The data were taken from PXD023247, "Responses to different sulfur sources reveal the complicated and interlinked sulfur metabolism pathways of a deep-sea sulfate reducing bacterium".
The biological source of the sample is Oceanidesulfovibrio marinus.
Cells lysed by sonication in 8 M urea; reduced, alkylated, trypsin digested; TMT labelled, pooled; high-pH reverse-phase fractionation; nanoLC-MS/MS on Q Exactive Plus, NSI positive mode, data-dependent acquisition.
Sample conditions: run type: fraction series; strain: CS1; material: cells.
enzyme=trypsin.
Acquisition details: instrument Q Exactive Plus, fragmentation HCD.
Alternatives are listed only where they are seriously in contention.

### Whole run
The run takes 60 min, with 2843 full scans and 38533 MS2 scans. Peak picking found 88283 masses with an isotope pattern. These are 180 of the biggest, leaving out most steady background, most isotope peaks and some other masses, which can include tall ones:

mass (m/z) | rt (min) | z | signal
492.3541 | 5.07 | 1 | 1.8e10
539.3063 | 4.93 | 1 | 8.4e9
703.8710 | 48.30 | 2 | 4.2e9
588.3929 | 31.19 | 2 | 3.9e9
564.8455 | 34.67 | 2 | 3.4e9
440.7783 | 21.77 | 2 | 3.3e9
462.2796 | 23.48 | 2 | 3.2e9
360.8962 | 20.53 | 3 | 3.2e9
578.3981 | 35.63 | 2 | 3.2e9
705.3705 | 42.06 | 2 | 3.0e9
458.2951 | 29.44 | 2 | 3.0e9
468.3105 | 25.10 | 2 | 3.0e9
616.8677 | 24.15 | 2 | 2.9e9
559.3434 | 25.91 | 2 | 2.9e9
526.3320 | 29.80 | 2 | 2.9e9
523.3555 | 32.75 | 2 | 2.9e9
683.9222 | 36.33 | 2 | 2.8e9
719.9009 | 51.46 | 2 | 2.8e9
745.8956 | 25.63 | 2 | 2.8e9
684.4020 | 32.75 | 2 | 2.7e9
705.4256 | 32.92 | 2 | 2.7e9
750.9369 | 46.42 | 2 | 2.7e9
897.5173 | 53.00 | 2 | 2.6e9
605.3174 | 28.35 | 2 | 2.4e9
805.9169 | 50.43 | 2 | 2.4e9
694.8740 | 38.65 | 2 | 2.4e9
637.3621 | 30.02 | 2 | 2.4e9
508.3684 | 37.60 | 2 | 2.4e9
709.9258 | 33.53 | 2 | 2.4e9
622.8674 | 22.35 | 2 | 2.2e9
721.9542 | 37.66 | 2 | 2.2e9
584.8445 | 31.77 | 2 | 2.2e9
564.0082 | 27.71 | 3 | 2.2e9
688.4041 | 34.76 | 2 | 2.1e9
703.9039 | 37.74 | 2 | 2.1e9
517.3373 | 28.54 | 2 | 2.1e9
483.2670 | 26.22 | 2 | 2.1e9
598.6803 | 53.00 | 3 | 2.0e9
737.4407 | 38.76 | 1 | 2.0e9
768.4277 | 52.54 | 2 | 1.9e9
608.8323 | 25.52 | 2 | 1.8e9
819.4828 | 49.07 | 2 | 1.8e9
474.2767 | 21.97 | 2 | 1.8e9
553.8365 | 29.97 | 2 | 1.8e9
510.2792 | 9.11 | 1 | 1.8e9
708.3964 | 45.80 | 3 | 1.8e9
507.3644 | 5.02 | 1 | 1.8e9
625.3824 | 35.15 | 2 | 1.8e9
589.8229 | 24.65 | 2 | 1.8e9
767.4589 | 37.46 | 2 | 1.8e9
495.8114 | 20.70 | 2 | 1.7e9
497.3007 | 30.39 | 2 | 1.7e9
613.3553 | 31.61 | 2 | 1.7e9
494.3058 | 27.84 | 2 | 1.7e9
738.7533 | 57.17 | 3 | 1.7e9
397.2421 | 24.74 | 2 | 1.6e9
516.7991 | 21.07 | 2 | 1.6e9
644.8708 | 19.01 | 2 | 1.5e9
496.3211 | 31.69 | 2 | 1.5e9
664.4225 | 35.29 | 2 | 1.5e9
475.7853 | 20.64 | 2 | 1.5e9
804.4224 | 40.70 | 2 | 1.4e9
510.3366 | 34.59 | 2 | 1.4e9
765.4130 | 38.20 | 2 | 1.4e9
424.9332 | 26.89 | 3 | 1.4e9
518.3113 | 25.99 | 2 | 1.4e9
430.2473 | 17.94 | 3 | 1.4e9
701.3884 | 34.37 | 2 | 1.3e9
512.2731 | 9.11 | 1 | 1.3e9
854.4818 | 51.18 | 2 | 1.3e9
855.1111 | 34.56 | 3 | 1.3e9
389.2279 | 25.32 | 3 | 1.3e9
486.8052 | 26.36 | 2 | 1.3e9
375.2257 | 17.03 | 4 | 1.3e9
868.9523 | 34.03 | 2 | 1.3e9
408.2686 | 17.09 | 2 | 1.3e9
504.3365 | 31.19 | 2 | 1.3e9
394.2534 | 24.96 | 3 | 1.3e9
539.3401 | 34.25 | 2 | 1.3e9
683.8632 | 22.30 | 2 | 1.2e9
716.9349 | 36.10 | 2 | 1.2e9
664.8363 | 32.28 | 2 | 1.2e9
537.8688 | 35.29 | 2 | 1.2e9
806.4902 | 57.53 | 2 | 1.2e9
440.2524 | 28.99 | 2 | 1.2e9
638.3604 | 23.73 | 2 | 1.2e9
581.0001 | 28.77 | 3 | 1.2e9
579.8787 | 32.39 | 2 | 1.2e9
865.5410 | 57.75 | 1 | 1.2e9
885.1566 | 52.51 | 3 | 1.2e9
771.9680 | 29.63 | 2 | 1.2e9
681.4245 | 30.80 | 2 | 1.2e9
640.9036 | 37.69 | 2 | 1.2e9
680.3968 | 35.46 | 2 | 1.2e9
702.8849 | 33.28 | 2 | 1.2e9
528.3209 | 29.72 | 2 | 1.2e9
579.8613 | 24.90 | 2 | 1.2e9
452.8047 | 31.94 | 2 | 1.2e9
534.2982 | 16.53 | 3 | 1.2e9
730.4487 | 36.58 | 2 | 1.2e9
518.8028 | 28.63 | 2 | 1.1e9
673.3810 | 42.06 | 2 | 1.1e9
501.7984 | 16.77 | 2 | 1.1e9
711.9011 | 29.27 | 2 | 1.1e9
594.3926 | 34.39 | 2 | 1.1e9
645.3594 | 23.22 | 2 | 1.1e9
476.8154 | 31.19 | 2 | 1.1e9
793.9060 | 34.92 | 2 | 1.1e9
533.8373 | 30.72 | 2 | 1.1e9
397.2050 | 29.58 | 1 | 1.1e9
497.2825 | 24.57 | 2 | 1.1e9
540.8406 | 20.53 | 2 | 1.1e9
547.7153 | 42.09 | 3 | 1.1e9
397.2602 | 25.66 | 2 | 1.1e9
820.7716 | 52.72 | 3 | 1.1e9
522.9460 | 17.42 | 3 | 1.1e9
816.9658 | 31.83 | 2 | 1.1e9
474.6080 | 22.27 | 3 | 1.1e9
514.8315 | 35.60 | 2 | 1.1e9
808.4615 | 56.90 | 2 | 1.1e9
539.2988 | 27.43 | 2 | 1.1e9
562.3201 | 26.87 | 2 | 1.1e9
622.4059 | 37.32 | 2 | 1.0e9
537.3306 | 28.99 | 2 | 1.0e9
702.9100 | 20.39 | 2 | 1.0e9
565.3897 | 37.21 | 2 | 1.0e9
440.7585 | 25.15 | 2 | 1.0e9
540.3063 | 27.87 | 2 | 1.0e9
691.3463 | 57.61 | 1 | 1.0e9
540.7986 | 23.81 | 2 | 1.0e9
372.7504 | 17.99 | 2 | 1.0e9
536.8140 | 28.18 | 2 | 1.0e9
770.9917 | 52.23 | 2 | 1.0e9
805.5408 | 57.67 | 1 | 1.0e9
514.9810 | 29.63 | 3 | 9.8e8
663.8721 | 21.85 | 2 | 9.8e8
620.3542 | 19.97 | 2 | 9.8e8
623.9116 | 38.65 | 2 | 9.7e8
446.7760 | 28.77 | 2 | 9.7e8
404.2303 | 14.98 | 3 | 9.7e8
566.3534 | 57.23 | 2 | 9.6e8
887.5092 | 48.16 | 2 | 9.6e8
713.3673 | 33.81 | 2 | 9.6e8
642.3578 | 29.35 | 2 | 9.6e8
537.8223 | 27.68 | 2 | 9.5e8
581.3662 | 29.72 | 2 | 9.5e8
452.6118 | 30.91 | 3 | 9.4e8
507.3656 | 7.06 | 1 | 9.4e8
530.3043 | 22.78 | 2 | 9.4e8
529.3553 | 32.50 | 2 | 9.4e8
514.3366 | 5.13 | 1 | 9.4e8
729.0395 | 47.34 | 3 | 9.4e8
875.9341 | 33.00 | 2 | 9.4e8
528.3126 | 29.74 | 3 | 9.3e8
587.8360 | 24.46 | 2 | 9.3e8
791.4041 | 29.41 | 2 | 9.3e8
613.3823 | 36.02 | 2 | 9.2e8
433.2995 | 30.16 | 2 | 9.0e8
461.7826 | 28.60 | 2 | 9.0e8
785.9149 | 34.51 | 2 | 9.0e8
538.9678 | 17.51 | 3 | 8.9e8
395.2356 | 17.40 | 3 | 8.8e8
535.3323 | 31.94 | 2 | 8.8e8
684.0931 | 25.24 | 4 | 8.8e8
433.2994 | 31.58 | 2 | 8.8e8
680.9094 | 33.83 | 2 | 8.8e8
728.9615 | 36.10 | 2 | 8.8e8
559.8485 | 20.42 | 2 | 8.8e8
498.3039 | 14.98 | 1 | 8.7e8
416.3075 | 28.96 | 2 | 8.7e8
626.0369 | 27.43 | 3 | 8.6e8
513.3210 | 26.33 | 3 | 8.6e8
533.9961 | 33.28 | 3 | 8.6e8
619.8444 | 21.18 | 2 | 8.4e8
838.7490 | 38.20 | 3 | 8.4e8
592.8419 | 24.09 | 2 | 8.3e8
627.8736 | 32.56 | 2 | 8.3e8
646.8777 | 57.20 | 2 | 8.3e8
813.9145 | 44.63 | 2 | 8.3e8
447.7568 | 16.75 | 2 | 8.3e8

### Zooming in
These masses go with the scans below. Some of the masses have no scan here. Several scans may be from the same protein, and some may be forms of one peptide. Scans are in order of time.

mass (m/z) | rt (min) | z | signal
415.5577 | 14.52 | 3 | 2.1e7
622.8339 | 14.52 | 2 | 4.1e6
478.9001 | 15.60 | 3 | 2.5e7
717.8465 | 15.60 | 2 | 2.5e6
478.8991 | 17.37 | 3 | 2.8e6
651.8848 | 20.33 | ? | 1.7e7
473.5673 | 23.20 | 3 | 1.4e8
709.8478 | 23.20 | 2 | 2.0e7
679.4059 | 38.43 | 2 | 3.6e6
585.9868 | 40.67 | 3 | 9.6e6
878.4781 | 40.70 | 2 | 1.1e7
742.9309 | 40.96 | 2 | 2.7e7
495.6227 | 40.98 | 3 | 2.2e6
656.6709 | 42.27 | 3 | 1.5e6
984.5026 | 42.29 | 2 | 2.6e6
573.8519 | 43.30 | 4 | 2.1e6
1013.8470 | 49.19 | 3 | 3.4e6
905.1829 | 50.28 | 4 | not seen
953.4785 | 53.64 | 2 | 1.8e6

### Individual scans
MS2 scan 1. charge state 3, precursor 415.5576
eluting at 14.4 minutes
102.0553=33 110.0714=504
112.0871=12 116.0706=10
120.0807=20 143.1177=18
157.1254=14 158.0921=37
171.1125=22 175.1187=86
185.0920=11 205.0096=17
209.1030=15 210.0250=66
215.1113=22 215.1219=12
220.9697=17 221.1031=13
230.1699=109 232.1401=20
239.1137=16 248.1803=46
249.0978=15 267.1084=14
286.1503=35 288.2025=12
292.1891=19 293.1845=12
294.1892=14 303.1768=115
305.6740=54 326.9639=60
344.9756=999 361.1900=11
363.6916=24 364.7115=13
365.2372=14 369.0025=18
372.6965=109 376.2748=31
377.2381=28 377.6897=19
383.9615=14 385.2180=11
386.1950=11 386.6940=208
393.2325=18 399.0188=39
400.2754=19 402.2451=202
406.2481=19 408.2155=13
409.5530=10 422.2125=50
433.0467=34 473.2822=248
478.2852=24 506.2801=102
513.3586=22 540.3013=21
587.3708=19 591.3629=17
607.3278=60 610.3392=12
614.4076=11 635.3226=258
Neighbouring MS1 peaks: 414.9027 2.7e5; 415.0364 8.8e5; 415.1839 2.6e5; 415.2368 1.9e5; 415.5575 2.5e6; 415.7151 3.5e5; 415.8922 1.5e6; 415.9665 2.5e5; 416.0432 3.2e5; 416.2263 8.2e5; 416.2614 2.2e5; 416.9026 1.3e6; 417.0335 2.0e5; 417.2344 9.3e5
Fragment ions:
m/z 102.0553: imm(E)
m/z 110.0714: imm(H)
m/z 112.0871: imm(R-NH3)
m/z 120.0807: imm(F)
m/z 143.1177: AV-CO internal
m/z 158.0921: y1-NH3
m/z 171.1125: AV internal
m/z 175.1187: y1
m/z 209.1030: HA internal
m/z 215.1113: y2-NH3
m/z 230.1699: intact tag
m/z 232.1401: y2
m/z 239.1137: EH-CO internal
m/z 249.0978: EH-H2O internal
m/z 267.1084: EH internal
m/z 286.1503: y3-NH3
m/z 303.1768: y3
m/z 305.6740: y6++
m/z 361.1900: y7-H2O++
m/z 377.2381: b1
m/z 377.6897: b4-H2O++
m/z 385.2180: y4-NH3
m/z 386.6940: b4++
m/z 402.2451: y4
m/z 409.5530: p-H2O+++
m/z 422.2125: b5++
m/z 473.2822: y5
m/z 478.2852: a2
m/z 506.2801: b2
m/z 607.3278: a3
m/z 610.3392: y6
m/z 635.3226: b3
Peptide candidates:
* (tmt)-FEEHAVAGR, confident, 99%
Protein: tRNA (Adenosine(37)-N6)-threonylcarbamoyltransferase complex dimerization subunit type 1 TsaB (tsaB, A0ABX6NEX6)

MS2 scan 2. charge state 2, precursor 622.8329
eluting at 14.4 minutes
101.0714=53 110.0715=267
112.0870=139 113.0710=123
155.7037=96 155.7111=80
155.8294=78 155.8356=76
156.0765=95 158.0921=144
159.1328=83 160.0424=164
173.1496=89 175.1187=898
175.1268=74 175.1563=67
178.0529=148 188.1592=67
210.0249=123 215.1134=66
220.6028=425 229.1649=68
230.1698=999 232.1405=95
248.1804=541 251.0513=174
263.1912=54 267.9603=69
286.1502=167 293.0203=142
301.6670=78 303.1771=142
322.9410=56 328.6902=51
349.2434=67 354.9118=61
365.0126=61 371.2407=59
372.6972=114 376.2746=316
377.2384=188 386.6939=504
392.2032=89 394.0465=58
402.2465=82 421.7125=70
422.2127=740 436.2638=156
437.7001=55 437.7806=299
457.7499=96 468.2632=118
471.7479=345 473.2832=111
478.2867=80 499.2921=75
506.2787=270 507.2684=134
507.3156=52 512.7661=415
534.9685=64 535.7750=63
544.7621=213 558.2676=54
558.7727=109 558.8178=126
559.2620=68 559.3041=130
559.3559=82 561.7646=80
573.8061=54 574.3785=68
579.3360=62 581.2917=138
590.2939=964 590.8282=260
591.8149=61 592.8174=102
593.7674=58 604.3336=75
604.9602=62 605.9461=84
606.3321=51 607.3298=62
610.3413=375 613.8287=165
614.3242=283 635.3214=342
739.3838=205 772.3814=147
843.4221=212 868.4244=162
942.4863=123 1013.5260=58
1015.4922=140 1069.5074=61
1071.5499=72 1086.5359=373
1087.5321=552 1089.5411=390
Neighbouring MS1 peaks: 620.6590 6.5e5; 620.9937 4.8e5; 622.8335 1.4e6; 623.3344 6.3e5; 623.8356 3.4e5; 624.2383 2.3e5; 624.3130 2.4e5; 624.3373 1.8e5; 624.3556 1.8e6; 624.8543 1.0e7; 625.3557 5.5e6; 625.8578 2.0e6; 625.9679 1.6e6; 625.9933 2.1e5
The same neutral mass as scan 1, at another charge and at about the same time. Recurring here: that scan's b4++, b5++, y1, y2, y3, y4, y5 and y6.
Fragment ions:
m/z 110.0715: imm(H)
m/z 112.0870: imm(R-NH3)
m/z 158.0921: y1-NH3
m/z 175.1187: y1
m/z 215.1134: y2-NH3
m/z 230.1698: intact tag
m/z 232.1405: y2
m/z 286.1502: y3-NH3
m/z 303.1771: y3
m/z 349.2434: a1
m/z 377.2384: b1
m/z 386.6939: b4++
m/z 402.2465: y4
m/z 422.2127: b5++
m/z 471.7479: b6++
m/z 473.2832: y5
m/z 478.2867: a2
m/z 506.2787: b2
m/z 507.2684: b7++
m/z 535.7750: b8++
m/z 607.3298: a3
m/z 610.3413: y6
m/z 613.8287: p-H2O++
m/z 614.3242: p-NH3++
m/z 635.3214: b3
m/z 739.3838: y7
m/z 772.3814: b4
m/z 843.4221: b5
m/z 868.4244: y8
m/z 942.4863: b6
m/z 1013.5260: b7
Peptide candidates:
* (tmt)-FEEHAVAGR, confident, 99%
Protein: tRNA (Adenosine(37)-N6)-threonylcarbamoyltransferase complex dimerization subunit type 1 TsaB (tsaB, A0ABX6NEX6)

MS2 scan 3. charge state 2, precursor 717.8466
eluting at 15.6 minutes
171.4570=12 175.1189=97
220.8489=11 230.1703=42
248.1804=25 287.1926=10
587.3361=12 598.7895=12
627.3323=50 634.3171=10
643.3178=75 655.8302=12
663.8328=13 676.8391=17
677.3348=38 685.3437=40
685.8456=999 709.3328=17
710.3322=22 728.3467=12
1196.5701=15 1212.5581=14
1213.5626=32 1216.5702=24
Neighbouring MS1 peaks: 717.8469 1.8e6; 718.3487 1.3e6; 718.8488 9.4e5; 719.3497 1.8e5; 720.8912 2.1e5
Fragment ions:
m/z 175.1189: y1
m/z 230.1703: intact tag
m/z 287.1926: b1
m/z 685.8456: p-CH4SO++
m/z 709.3328: p-NH3++
m/z 710.3322: y5-H2O
m/z 728.3467: y5
m/z 1196.5701: b8-CH4SO
Peptide candidates:
* (tmt)-GM(ox)C(cam)IHTWER, probable, 90%
Protein: Ferrous iron transport protein B (feoB, A0ABX6NGD5)

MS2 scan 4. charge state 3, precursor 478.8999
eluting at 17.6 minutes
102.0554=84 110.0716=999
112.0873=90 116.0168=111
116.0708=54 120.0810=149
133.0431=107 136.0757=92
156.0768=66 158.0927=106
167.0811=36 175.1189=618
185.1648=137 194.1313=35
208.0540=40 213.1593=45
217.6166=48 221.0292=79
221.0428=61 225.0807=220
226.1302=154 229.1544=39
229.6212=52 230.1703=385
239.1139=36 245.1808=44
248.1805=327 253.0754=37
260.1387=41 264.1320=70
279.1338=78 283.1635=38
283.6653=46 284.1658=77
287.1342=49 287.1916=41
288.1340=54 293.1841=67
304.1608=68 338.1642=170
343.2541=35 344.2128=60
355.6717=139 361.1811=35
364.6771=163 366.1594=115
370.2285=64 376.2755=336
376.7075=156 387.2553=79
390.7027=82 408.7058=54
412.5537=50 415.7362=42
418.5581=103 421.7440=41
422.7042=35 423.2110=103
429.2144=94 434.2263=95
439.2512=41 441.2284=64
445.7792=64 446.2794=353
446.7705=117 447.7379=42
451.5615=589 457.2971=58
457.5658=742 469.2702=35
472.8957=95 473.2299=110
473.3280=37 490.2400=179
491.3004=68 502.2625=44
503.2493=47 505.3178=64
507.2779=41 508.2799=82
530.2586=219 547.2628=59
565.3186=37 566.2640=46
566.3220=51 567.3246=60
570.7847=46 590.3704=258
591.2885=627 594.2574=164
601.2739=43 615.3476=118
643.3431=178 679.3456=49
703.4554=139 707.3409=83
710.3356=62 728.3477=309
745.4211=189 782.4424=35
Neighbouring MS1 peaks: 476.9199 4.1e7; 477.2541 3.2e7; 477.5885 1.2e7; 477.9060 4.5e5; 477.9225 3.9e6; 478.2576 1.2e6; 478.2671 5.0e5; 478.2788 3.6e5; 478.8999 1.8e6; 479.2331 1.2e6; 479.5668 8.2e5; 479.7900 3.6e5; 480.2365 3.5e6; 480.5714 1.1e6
Same neutral mass as scan 3, at another charge, but 2 min later. Shared peaks include scan 3's b1, y1 and y5.
Fragment ions:
m/z 102.0554: imm(E)
m/z 110.0716: imm(H)
m/z 112.0873: imm(R-NH3)
m/z 133.0431: imm(C(cam))
m/z 158.0927: y1-NH3
m/z 175.1189: y1
m/z 230.1703: intact tag
m/z 287.1342: y2-NH3
m/z 287.1916: b1
m/z 304.1608: y2
m/z 355.6717: y5-H2O++
m/z 364.6771: y5++
m/z 370.2285: b2-CH4SO
m/z 422.7042: b5++
m/z 434.2263: b2
m/z 457.5658: p-CH4SO+++
m/z 472.8957: p-H2O+++
m/z 473.2299: b6++
m/z 490.2400: y3
m/z 530.2586: b3-CH4SO
m/z 566.2640: b7++
m/z 591.2885: y4
m/z 594.2574: b3
m/z 643.3431: b4-CH4SO
m/z 679.3456: a4
m/z 707.3409: b4
m/z 710.3356: y5-H2O
m/z 728.3477: y5
Peptide candidates:
* (tmt)-GM(ox)C(cam)IHTWER, confident, 99%
Protein: Ferrous iron transport protein B (feoB, A0ABX6NGD5)

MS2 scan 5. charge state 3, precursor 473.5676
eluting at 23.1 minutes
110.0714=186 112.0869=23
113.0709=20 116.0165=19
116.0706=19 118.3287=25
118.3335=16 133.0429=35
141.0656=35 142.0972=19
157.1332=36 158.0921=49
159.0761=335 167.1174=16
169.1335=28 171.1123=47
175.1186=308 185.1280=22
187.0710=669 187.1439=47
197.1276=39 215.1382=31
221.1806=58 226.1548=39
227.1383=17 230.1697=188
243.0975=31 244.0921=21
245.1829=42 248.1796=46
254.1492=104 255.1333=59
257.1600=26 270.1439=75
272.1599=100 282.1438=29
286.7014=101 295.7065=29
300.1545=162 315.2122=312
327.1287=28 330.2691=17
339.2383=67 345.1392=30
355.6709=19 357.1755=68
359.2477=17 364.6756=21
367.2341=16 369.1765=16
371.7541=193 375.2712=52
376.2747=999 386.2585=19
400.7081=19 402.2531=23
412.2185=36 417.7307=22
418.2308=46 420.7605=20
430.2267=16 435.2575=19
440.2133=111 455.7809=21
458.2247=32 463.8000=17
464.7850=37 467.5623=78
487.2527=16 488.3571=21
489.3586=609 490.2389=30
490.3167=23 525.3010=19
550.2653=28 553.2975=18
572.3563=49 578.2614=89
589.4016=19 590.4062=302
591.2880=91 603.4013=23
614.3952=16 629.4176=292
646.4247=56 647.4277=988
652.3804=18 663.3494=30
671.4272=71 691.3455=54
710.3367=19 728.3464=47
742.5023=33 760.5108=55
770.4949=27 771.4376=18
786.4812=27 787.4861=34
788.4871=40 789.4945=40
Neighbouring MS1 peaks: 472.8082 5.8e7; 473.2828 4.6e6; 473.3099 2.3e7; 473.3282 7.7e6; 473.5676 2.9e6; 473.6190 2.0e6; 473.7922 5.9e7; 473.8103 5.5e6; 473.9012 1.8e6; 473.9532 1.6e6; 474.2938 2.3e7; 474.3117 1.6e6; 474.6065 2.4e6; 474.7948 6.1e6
Relative to scan 4, this peptide measures about 16.00 Da lighter. Shared peaks include scan 4's y1, y3, y4, y5 and y5++. Moved by the same mass: that scan's b2 to 418.2308, b3 to 578.2614, b4 to 691.3455.
Fragment ions:
m/z 110.0714: imm(H)
m/z 112.0869: imm(R-NH3)
m/z 133.0429: imm(C(cam))
m/z 158.0921: y1-NH3
m/z 175.1186: y1
m/z 230.1697: intact tag
m/z 355.6709: y5-H2O++
m/z 364.6756: y5++
m/z 418.2308: b2
m/z 467.5623: p-H2O+++
m/z 490.2389: y3
m/z 550.2653: a3
m/z 578.2614: b3
m/z 591.2880: y4
m/z 663.3494: a4
m/z 691.3455: b4
m/z 710.3367: y5-H2O
m/z 728.3464: y5
Peptide candidates:
* (tmt)-GMC(cam)IHTWER, probable, 90%
Protein: Ferrous iron transport protein B (feoB, A0ABX6NGD5)
Probable co-eluting peptide: (tmt)-TALGVVR [z=2] - b2 402.2531, b4 572.3563, y6 614.3952, b5 671.4272, b6 770.4949

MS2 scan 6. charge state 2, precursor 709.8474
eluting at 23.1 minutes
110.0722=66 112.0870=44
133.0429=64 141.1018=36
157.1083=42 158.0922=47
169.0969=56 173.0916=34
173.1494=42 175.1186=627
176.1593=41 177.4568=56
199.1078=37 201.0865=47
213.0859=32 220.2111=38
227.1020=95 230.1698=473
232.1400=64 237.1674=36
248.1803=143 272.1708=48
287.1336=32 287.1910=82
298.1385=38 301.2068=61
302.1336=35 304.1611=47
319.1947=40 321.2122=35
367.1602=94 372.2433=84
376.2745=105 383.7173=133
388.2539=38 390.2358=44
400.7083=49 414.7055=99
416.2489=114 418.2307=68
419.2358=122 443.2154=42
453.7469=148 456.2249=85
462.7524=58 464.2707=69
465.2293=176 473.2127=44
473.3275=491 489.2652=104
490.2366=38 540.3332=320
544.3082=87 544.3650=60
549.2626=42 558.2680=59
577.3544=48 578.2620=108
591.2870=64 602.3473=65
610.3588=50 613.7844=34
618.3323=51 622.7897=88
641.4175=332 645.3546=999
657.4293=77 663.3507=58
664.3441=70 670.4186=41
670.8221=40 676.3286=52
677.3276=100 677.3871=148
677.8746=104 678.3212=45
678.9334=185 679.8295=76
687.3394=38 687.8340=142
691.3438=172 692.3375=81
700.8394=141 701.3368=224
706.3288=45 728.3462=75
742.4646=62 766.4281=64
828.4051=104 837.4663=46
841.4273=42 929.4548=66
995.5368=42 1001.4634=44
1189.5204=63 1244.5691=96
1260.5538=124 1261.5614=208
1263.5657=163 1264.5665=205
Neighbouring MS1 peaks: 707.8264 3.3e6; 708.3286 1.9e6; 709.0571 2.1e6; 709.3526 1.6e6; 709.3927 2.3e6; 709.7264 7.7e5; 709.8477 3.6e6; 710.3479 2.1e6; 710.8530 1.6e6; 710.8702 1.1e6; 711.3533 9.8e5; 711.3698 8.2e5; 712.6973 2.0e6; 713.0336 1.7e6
The same neutral mass as scan 5, in a different charge state and at about the same time. Recurring here: that scan's b2, b3, b4, y1, y3, y4 and y5.
Fragment ions:
m/z 110.0722: imm(H)
m/z 112.0870: imm(R-NH3)
m/z 133.0429: imm(C(cam))
m/z 157.1083: y1-H2O
m/z 158.0922: y1-NH3
m/z 175.1186: y1
m/z 230.1698: intact tag
m/z 287.1336: y2-NH3
m/z 287.1910: b1
m/z 304.1611: y2
m/z 390.2358: a2
m/z 414.7055: b5++
m/z 418.2307: b2
m/z 456.2249: b6-H2O++
m/z 465.2293: b6++
m/z 473.2127: y3-NH3
m/z 490.2366: y3
m/z 549.2626: b7-H2O++
m/z 558.2680: b7++
m/z 578.2620: b3
m/z 591.2870: y4
m/z 613.7844: b8-H2O++
m/z 622.7897: b8++
m/z 663.3507: a4
m/z 691.3438: b4
m/z 700.8394: p-H2O++
m/z 701.3368: p-NH3++
m/z 728.3462: y5
m/z 828.4051: b5
m/z 841.4273: y6
m/z 929.4548: b6
m/z 1001.4634: y7
m/z 1244.5691: b8
Peptide candidates:
* (tmt)-GMC(cam)IHTWER, confident, 99%
Protein: Ferrous iron transport protein B (feoB, A0ABX6NGD5)
Probable co-eluting peptide: (tmt)-AAPAPEASASTAETPAPK(tmt) [z=3] - b2 372.2433, y1 376.2745, y2 473.3275, b4 540.3332, y3 544.3650, y4 641.4175, y5 742.4646, b6 766.4281, b7 837.4663, b9 995.5368

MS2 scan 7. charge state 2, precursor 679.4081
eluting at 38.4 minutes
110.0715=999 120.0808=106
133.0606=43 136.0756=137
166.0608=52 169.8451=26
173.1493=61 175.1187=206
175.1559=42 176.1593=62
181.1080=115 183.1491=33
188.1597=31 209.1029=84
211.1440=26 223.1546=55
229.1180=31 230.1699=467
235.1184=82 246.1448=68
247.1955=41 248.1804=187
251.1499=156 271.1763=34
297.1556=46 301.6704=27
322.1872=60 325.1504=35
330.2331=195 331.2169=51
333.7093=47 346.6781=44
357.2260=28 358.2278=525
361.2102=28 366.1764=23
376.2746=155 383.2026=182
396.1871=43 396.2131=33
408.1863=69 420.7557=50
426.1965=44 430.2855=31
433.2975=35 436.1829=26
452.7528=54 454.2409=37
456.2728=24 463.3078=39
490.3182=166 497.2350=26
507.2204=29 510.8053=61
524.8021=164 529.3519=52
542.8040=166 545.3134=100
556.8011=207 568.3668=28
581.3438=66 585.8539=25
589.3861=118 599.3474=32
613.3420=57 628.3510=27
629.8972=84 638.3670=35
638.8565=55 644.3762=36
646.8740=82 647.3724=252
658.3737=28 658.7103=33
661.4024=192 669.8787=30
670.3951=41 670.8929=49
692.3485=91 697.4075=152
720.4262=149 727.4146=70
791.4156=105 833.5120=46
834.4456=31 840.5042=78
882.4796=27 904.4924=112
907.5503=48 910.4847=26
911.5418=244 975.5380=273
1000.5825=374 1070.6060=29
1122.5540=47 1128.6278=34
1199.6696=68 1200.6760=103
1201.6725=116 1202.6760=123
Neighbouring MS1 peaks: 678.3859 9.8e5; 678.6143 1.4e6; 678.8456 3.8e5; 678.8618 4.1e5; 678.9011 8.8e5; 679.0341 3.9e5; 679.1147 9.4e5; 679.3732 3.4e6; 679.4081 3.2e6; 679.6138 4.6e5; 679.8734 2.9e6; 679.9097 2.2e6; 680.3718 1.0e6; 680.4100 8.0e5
Fragment ions:
m/z 136.0756: imm(Y)
m/z 175.1187: y1
m/z 230.1699: intact tag
m/z 271.1763: y2-NH3
m/z 330.2331: a1
m/z 358.2278: b1
m/z 568.3668: b3
m/z 644.3762: y5-NH3
m/z 661.4024: y5
m/z 670.3951: p-H2O++
m/z 670.8929: p-NH3++
m/z 697.4075: b4
m/z 907.5503: b6
m/z 1000.5825: y8
m/z 1070.6060: b7
Peptide candidates:
* (tmt)-QPIEPLYLR, confident, 99%
Protein: tRNA (Adenosine(37)-N6)-threonylcarbamoyltransferase complex dimerization subunit type 1 TsaB (tsaB, A0ABX6NEX6)

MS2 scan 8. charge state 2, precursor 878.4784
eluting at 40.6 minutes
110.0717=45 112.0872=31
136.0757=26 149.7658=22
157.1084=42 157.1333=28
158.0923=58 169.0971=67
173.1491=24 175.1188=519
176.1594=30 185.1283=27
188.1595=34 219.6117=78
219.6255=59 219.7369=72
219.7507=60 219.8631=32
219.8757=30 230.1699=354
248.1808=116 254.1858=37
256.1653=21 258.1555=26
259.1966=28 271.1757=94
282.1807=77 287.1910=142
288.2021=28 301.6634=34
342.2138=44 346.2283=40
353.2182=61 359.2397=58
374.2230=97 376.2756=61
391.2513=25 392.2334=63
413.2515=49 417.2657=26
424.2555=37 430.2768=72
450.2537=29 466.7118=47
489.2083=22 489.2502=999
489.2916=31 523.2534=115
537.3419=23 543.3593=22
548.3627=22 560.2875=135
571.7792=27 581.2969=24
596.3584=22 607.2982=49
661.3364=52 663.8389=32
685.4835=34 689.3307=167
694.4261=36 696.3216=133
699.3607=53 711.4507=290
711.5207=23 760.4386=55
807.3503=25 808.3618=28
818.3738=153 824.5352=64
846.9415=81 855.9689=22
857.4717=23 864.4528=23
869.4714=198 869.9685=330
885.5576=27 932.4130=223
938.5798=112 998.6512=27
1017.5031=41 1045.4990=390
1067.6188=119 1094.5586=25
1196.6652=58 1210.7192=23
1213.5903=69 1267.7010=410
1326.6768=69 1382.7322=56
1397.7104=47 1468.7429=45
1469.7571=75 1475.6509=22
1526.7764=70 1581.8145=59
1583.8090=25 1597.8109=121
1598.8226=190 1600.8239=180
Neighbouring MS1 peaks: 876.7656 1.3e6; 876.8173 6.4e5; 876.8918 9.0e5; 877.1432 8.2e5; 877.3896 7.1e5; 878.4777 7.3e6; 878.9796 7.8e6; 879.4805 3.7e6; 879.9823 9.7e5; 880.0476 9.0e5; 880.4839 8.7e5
Fragment ions:
m/z 112.0872: imm(R-NH3)
m/z 157.1084: y1-H2O
m/z 157.1333: AI-CO internal
m/z 158.0923: y1-NH3
m/z 169.0971: PA internal
m/z 175.1188: y1
m/z 185.1283: AI internal
m/z 230.1699: intact tag
m/z 256.1653: AIA internal
m/z 259.1966: a1
m/z 271.1757: y2-NH3
m/z 282.1807: LPA internal
m/z 287.1910: b1
m/z 288.2021: y2
m/z 342.2138: y3-NH3
m/z 346.2283: a2
m/z 353.2182: PAIA internal
m/z 359.2397: y3
m/z 374.2230: b2
m/z 413.2515: y4-NH3
m/z 424.2555: PAIAA internal
m/z 430.2768: y4
m/z 489.2502: b3
m/z 537.3419: PAIAAL internal
m/z 543.3593: y5
m/z 560.2875: b4
m/z 661.3364: a5
m/z 689.3307: b5
m/z 694.4261: y7-NH3
m/z 711.4507: y7
m/z 818.3738: b6
m/z 824.5352: y8
m/z 869.4714: p-H2O++
m/z 869.9685: p-NH3++
m/z 932.4130: b7
m/z 938.5798: y9
m/z 1017.5031: a8
m/z 1045.4990: b8
m/z 1067.6188: y10
m/z 1196.6652: y11
m/z 1213.5903: b10
m/z 1267.7010: y12
m/z 1326.6768: b11
m/z 1382.7322: y13
m/z 1397.7104: b12
m/z 1468.7429: b13
m/z 1469.7571: y14
Peptide candidates:
* (tmt)-GSDAEENLPAIAALR, confident, 99%
Protein: tRNA (Adenosine(37)-N6)-threonylcarbamoyltransferase complex dimerization subunit type 1 TsaB (tsaB, A0ABX6NEX6)

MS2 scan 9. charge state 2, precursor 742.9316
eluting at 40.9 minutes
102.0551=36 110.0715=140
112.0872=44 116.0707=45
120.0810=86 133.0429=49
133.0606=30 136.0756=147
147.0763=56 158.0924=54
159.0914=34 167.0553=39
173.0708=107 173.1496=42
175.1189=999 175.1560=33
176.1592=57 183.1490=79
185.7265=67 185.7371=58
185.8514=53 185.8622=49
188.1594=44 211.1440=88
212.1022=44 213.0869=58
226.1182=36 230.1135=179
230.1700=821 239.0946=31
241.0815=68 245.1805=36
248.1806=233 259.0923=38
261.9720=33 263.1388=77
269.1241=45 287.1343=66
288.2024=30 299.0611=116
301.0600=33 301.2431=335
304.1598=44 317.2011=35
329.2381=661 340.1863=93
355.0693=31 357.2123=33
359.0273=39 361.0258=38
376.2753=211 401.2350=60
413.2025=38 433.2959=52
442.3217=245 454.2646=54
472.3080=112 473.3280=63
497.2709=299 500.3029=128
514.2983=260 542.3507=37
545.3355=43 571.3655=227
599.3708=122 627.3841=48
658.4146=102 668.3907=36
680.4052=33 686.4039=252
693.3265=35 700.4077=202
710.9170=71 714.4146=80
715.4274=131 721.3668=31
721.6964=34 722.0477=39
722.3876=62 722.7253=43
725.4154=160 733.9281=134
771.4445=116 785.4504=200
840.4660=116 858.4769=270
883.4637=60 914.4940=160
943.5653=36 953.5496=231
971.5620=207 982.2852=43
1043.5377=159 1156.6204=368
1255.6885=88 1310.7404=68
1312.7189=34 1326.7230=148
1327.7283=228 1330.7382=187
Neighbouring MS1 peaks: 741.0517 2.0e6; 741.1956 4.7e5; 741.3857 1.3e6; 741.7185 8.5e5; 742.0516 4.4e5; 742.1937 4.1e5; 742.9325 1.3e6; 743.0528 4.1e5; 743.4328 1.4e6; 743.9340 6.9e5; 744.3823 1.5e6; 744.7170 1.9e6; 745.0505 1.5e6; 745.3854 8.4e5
Fragment ions:
m/z 102.0551: imm(E)
m/z 112.0872: imm(R-NH3)
m/z 158.0924: y1-NH3
m/z 175.1189: y1
m/z 183.1490: IP-CO internal
m/z 211.1440: IP internal
m/z 230.1700: intact tag
m/z 241.0815: EE-H2O internal
m/z 259.0923: EE internal
m/z 287.1343: y2-NH3
m/z 301.2431: a1
m/z 304.1598: y2
m/z 329.2381: b1
m/z 340.1863: PLE internal
m/z 442.3217: b2
m/z 497.2709: y4-NH3
m/z 514.2983: y4
m/z 571.3655: b3
m/z 627.3841: y5
m/z 700.4077: b4
m/z 714.4146: y6
m/z 733.9281: p-H2O++
m/z 771.4445: b5
m/z 785.4504: y7
m/z 840.4660: b6-H2O
m/z 858.4769: b6
m/z 914.4940: y8
m/z 943.5653: a7
m/z 953.5496: b7-H2O
m/z 971.5620: b7
m/z 1043.5377: y9
m/z 1156.6204: y10
m/z 1310.7404: b10
Peptide candidates:
* (tmt)-VLEEASIPLER, confident, 99%
Protein: tRNA (Adenosine(37)-N6)-threonylcarbamoyltransferase complex dimerization subunit type 1 TsaB (tsaB, A0ABX6NEX6)

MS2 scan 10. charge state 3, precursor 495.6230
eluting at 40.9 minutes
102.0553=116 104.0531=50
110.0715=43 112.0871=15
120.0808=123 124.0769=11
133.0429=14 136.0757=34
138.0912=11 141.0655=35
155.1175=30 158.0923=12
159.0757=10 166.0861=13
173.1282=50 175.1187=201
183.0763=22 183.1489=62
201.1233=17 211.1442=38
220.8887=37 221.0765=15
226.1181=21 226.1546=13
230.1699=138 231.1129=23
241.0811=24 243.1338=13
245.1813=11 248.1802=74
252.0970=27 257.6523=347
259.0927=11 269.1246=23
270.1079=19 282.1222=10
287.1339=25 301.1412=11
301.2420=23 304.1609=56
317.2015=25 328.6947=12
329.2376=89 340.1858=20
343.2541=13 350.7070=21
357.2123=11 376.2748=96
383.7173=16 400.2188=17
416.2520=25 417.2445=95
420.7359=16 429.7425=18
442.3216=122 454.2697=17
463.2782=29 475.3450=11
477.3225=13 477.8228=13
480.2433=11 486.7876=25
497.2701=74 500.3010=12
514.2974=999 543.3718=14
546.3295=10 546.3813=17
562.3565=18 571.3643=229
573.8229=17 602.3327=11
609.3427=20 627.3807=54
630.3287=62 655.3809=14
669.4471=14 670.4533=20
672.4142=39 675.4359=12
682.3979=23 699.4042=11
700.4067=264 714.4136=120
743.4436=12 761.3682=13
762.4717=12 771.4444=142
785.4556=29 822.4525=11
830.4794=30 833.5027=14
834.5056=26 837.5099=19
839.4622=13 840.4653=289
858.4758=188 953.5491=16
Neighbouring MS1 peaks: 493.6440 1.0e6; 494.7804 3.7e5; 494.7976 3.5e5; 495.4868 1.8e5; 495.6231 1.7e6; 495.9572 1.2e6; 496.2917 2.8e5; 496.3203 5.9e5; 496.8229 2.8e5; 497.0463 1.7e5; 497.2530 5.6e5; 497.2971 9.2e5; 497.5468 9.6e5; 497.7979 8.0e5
The same neutral mass as scan 9, in a different charge state and at about the same time. The peaks in common include scan 9's b5, b6, y1, y2, y4, y5, y6 and y7.
Fragment ions:
m/z 102.0553: imm(E)
m/z 112.0871: imm(R-NH3)
m/z 141.0655: AS-H2O internal
m/z 158.0923: y1-NH3
m/z 159.0757: AS internal
m/z 173.1282: SI-CO internal
m/z 175.1187: y1
m/z 183.1489: IP-CO internal
m/z 201.1233: SI internal
m/z 211.1442: IP internal
m/z 230.1699: intact tag
m/z 241.0811: EE-H2O internal
m/z 243.1338: LE internal
m/z 257.6523: y4++
m/z 259.0927: EE internal
m/z 287.1339: y2-NH3
m/z 301.2420: a1
m/z 304.1609: y2
m/z 329.2376: b1
m/z 340.1858: PLE internal
m/z 400.2188: y3-NH3
m/z 417.2445: y3
m/z 442.3216: b2
m/z 497.2701: y4-NH3
m/z 514.2974: y4
m/z 543.3718: a3
m/z 571.3643: b3
m/z 627.3807: y5
m/z 672.4142: a4
m/z 682.3979: b4-H2O
m/z 700.4067: b4
m/z 714.4136: y6
m/z 743.4436: a5
m/z 771.4444: b5
m/z 785.4556: y7
m/z 830.4794: a6
m/z 840.4653: b6-H2O
m/z 858.4758: b6
m/z 953.5491: b7-H2O
Peptide candidates:
* (tmt)-VLEEASIPLER, confident, 99%
Protein: tRNA (Adenosine(37)-N6)-threonylcarbamoyltransferase complex dimerization subunit type 1 TsaB (tsaB, A0ABX6NEX6)

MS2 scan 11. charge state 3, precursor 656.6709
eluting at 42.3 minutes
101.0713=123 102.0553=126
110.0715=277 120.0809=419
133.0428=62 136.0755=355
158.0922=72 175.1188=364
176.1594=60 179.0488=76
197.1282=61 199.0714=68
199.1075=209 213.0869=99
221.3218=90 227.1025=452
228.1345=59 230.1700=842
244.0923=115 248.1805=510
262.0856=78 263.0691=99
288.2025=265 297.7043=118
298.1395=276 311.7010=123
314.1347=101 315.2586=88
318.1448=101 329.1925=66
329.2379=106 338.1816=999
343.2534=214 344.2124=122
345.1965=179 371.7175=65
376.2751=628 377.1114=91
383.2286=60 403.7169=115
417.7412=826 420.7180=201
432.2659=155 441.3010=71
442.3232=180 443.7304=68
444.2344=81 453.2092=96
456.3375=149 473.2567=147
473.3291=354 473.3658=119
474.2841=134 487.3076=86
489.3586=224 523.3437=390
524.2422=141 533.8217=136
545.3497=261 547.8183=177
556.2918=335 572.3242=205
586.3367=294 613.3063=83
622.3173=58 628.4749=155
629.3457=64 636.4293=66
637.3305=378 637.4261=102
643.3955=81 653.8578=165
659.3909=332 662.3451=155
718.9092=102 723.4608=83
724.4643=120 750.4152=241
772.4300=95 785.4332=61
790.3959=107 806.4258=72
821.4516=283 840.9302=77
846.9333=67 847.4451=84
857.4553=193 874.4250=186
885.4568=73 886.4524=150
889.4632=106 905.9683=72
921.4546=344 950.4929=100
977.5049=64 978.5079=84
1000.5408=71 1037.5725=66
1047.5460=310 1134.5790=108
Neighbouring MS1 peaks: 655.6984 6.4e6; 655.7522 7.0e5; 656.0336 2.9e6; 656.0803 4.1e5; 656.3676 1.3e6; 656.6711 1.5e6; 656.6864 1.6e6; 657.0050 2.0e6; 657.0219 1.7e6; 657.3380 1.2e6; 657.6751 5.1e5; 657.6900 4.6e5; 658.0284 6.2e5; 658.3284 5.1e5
Fragment ions:
m/z 102.0553: imm(E)
m/z 136.0755: imm(Y)
m/z 158.0922: y1-NH3
m/z 175.1188: y1
m/z 230.1700: intact tag
m/z 298.1395: PEA internal
m/z 338.1816: y2
m/z 377.1114: NM(ox)D internal
m/z 432.2659: b2
m/z 453.2092: y3
m/z 524.2422: y4
m/z 545.3497: b3
m/z 637.3305: y5
m/z 659.3909: b4
m/z 750.4152: y6
m/z 806.4258: b5
m/z 821.4516: y7
m/z 857.4553: b6-CH4SO
m/z 921.4546: b6
m/z 950.4929: y8
m/z 1047.5460: y9
Peptide candidates:
* (tmt)-TTLNM(ox)DPEAIIADYR, confident, 99%
Protein: Ferrous iron transport protein B (feoB, A0ABX6NGD5)

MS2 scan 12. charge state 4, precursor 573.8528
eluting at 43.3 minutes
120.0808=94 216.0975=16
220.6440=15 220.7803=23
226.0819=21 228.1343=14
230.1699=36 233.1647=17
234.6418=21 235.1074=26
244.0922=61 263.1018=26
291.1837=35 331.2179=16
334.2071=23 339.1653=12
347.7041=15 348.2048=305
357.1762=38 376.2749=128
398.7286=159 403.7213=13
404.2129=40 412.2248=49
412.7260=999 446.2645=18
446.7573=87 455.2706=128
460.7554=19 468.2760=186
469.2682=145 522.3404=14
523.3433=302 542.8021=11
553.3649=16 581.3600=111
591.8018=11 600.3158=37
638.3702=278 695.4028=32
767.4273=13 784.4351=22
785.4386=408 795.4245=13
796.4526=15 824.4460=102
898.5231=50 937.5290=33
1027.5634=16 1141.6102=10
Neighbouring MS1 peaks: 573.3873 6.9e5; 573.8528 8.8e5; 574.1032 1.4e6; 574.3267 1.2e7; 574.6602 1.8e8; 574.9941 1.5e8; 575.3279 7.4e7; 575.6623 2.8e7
Fragment ions:
m/z 230.1699: intact tag
m/z 331.2179: a1
m/z 376.2749: y1
Peptide candidates:
* (tmt)-EVSGQAVLVAAGAIRPPAK(tmt), possible, 50%
Protein: Crossover junction endodeoxyribonuclease RuvC (ruvC, A0A6P1ZLR3), if the peptide is right
Probable co-eluting peptide: (tmt)-THINEIFDFK(tmt) [z=3] - b2 468.2760, y2 523.3433, b3 581.3600, y3 638.3702, b4 695.4028, y4 785.4386, b5 824.4460, y5 898.5231, b6 937.5290, y6 1027.5634, y7 1141.6102

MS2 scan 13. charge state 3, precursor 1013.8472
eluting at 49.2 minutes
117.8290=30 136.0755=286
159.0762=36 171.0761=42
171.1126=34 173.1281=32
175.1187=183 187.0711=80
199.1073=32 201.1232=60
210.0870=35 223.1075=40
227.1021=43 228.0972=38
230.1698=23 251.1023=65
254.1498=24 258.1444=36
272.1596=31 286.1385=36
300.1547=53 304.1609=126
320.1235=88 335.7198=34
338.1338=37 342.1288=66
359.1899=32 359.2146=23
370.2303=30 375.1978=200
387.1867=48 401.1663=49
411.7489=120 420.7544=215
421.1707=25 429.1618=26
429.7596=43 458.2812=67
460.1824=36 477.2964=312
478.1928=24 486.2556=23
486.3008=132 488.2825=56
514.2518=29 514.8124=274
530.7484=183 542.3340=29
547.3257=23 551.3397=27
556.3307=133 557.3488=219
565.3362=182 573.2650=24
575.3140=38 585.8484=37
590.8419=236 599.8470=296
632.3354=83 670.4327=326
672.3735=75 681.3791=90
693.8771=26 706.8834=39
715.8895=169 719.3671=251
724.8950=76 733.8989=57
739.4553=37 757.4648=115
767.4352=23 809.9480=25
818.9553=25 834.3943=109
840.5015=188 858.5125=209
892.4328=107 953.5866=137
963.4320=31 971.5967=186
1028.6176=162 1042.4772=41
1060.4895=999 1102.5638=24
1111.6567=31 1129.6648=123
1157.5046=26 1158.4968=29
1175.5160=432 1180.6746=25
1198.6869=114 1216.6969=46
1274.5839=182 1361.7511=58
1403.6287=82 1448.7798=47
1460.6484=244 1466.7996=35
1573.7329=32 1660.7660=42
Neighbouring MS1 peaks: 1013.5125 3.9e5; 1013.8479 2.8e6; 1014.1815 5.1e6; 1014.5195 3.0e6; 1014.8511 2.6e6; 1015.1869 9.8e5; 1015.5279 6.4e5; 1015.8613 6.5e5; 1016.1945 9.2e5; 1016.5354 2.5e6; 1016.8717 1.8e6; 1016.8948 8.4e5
Fragment ions:
m/z 136.0755: imm(Y)
m/z 159.0762: GT internal
m/z 171.1126: LG internal
m/z 173.1281: IS-CO internal
m/z 175.1187: y1
m/z 187.0711: GE internal
m/z 199.1073: PE-CO internal
m/z 201.1232: IS internal
m/z 223.1075: SY-CO internal
m/z 227.1021: PE internal
m/z 230.1698: intact tag
m/z 251.1023: SY internal
m/z 254.1498: TLG-H2O internal
m/z 258.1444: SLG internal
m/z 272.1596: TLG internal
m/z 286.1385: GEV internal
m/z 300.1547: LGE internal
m/z 304.1609: y2
m/z 320.1235: SYS-H2O internal
m/z 338.1338: SYS internal
m/z 342.1288: DPE internal
m/z 359.1899: STLG internal
m/z 359.2146: b1
m/z 375.1978: y3
m/z 387.1867: SLGE internal
m/z 401.1663: GEVD internal
m/z 429.1618: PEDS internal
m/z 458.2812: b2
m/z 488.2825: y4
m/z 530.7484: y10++
m/z 557.3488: b3
m/z 575.3140: y5
m/z 632.3354: y6
m/z 670.4327: b4
m/z 719.3671: y7
m/z 739.4553: b5-H2O
m/z 757.4648: b5
m/z 834.3943: y8
m/z 840.5015: b6-H2O
m/z 858.5125: b6
m/z 953.5866: b7-H2O
m/z 963.4320: y9
m/z 971.5967: b7
m/z 1028.6176: b8
m/z 1042.4772: y10-H2O
m/z 1060.4895: y10
m/z 1111.6567: b9-H2O
m/z 1129.6648: b9
m/z 1157.5046: y11-H2O
m/z 1158.4968: y11-NH3
m/z 1175.5160: y11
m/z 1198.6869: b10-H2O
m/z 1216.6969: b10
m/z 1274.5839: y12
m/z 1361.7511: b11-H2O
m/z 1403.6287: y13
m/z 1448.7798: b12-H2O
m/z 1460.6484: y14
m/z 1466.7996: b12
m/z 1573.7329: y15
m/z 1660.7660: y16
Peptide candidates:
* (tmt)-EVVISTLGTSYSLGEVDPEDSGSLAER, confident, 99%
Protein: Ferrous iron transport protein B (feoB, A0ABX6NGD5)

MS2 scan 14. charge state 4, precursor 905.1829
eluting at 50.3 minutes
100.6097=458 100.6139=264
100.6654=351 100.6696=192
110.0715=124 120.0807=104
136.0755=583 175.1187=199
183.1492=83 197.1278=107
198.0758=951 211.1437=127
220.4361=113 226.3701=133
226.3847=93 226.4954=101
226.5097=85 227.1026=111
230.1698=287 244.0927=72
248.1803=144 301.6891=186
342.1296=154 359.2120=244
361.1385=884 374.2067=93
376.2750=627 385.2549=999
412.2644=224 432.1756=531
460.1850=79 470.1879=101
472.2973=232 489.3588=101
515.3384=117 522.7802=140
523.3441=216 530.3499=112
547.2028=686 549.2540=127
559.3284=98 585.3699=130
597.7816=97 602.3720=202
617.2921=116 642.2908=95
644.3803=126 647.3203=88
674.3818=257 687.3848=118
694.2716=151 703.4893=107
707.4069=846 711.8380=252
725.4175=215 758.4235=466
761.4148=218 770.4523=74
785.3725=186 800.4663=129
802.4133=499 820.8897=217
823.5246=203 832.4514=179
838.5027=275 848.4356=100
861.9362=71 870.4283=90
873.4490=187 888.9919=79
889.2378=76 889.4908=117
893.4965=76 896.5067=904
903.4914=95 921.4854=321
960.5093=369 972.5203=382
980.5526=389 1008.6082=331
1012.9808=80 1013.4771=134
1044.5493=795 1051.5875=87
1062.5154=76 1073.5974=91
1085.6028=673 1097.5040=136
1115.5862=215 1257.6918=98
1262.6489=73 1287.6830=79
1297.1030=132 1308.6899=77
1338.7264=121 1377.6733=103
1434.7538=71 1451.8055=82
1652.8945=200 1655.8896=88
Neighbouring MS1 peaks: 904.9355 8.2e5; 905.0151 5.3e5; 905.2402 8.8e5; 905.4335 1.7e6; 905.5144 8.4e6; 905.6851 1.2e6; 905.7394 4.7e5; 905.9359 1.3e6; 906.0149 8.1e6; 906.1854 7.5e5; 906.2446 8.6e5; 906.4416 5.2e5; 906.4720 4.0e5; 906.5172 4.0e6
Fragment ions: no ion series assigned
Peptide candidates: no reliable match

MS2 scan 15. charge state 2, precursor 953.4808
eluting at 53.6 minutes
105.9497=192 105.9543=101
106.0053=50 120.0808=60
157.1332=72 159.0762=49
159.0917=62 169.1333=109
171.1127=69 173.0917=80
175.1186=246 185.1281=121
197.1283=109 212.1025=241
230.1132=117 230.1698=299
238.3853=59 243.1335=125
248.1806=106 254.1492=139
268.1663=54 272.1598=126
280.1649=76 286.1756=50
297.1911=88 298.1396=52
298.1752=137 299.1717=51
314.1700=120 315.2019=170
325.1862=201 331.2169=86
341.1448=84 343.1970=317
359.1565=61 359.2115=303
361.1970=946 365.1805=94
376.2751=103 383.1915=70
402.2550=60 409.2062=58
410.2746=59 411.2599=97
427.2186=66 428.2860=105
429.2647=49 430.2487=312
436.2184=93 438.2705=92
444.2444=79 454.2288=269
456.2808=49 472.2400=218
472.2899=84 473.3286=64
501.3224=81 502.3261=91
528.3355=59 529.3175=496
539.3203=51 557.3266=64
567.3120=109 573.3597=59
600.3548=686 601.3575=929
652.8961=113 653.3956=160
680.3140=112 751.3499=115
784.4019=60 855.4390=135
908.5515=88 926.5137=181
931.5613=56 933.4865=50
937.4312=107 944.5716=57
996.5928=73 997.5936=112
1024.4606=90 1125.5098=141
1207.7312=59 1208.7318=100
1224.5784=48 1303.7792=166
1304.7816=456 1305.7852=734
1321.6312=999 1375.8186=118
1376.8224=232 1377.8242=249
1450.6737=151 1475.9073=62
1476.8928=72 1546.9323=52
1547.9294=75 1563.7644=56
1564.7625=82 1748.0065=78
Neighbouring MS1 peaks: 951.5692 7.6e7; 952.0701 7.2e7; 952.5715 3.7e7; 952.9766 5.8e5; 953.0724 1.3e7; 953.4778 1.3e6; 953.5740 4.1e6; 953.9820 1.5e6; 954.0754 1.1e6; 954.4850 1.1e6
Fragment ions:
m/z 120.0808: imm(F)
m/z 159.0917: imm(W)
m/z 171.1127: b2
m/z 175.1186: y1
m/z 212.1025: GTA-H2O internal
m/z 230.1132: GTA internal
m/z 254.1492: b3-H2O
m/z 268.1663: TAL-H2O internal
m/z 272.1598: b3
m/z 280.1649: PVT-H2O internal
m/z 286.1756: TAL internal
m/z 298.1752: PVT internal
m/z 314.1700: ALE internal
m/z 315.2019: a4
m/z 325.1862: b4-H2O
m/z 343.1970: b4
m/z 361.1970: y2
m/z 427.2186: EPVT internal
m/z 428.2860: a5
m/z 438.2705: b5-H2O
m/z 456.2808: b5
m/z 567.3120: b6-H2O
m/z 680.3140: y5
m/z 751.3499: y6
m/z 937.4312: y7
m/z 1024.4606: y8
m/z 1125.5098: y9
m/z 1224.5784: y10
m/z 1321.6312: y11
m/z 1450.6737: y12
m/z 1563.7644: y13
m/z 1564.7625: y13 M+1
Peptide candidates:
* IGTALEPVTSWAGFDWR, confident, 99%
Protein: Ferrous iron transport protein B (feoB, A0ABX6NGD5)

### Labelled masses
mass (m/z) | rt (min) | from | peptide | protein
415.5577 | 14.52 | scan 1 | (tmt)-FEEHAVAGR | tsaB
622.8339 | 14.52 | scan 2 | (tmt)-FEEHAVAGR | tsaB
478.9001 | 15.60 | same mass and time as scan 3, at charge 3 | (tmt)-GM(ox)C(cam)IHTWER | feoB
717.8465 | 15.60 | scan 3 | (tmt)-GM(ox)C(cam)IHTWER | feoB
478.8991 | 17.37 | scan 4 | (tmt)-GM(ox)C(cam)IHTWER | feoB
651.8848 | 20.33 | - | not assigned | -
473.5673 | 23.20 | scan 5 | (tmt)-GMC(cam)IHTWER | feoB
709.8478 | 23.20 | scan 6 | (tmt)-GMC(cam)IHTWER | feoB
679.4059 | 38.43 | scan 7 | (tmt)-QPIEPLYLR | tsaB
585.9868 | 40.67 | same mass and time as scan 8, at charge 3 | (tmt)-GSDAEENLPAIAALR | tsaB
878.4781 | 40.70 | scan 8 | (tmt)-GSDAEENLPAIAALR | tsaB
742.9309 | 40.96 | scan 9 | (tmt)-VLEEASIPLER | tsaB
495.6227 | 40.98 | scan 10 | (tmt)-VLEEASIPLER | tsaB
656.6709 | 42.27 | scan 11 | (tmt)-TTLNM(ox)DPEAIIADYR | feoB
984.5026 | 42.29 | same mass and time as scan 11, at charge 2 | (tmt)-TTLNM(ox)DPEAIIADYR | feoB
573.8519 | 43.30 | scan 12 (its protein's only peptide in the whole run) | (tmt)-EVSGQAVLVAAGAIRPPAK(tmt) (uncertain) | ruvC, if the peptide is right (rests on one peptide)
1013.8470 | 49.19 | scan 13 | (tmt)-EVVISTLGTSYSLGEVDPEDSGSLAER | feoB
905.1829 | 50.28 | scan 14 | not assigned | -
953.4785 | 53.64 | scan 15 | IGTALEPVTSWAGFDWR | feoB

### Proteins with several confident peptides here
- Scans 1, 2, 7, 8, 9 and 10: 4 peptides of tRNA (Adenosine(37)-N6)-threonylcarbamoyltransferase complex dimerization subunit type 1 TsaB (tsaB, A0ABX6NEX6). These scans cover residues 46-54, 66-76 and 236-259 of its 278 residues.
- Scans 3, 4, 5, 6, 11, 13 and 15: 4 peptides of Ferrous iron transport protein B (feoB, A0ABX6NGD5). These scans cover residues 247-261, 513-521, 610-626 and 639-665 of its 731 residues.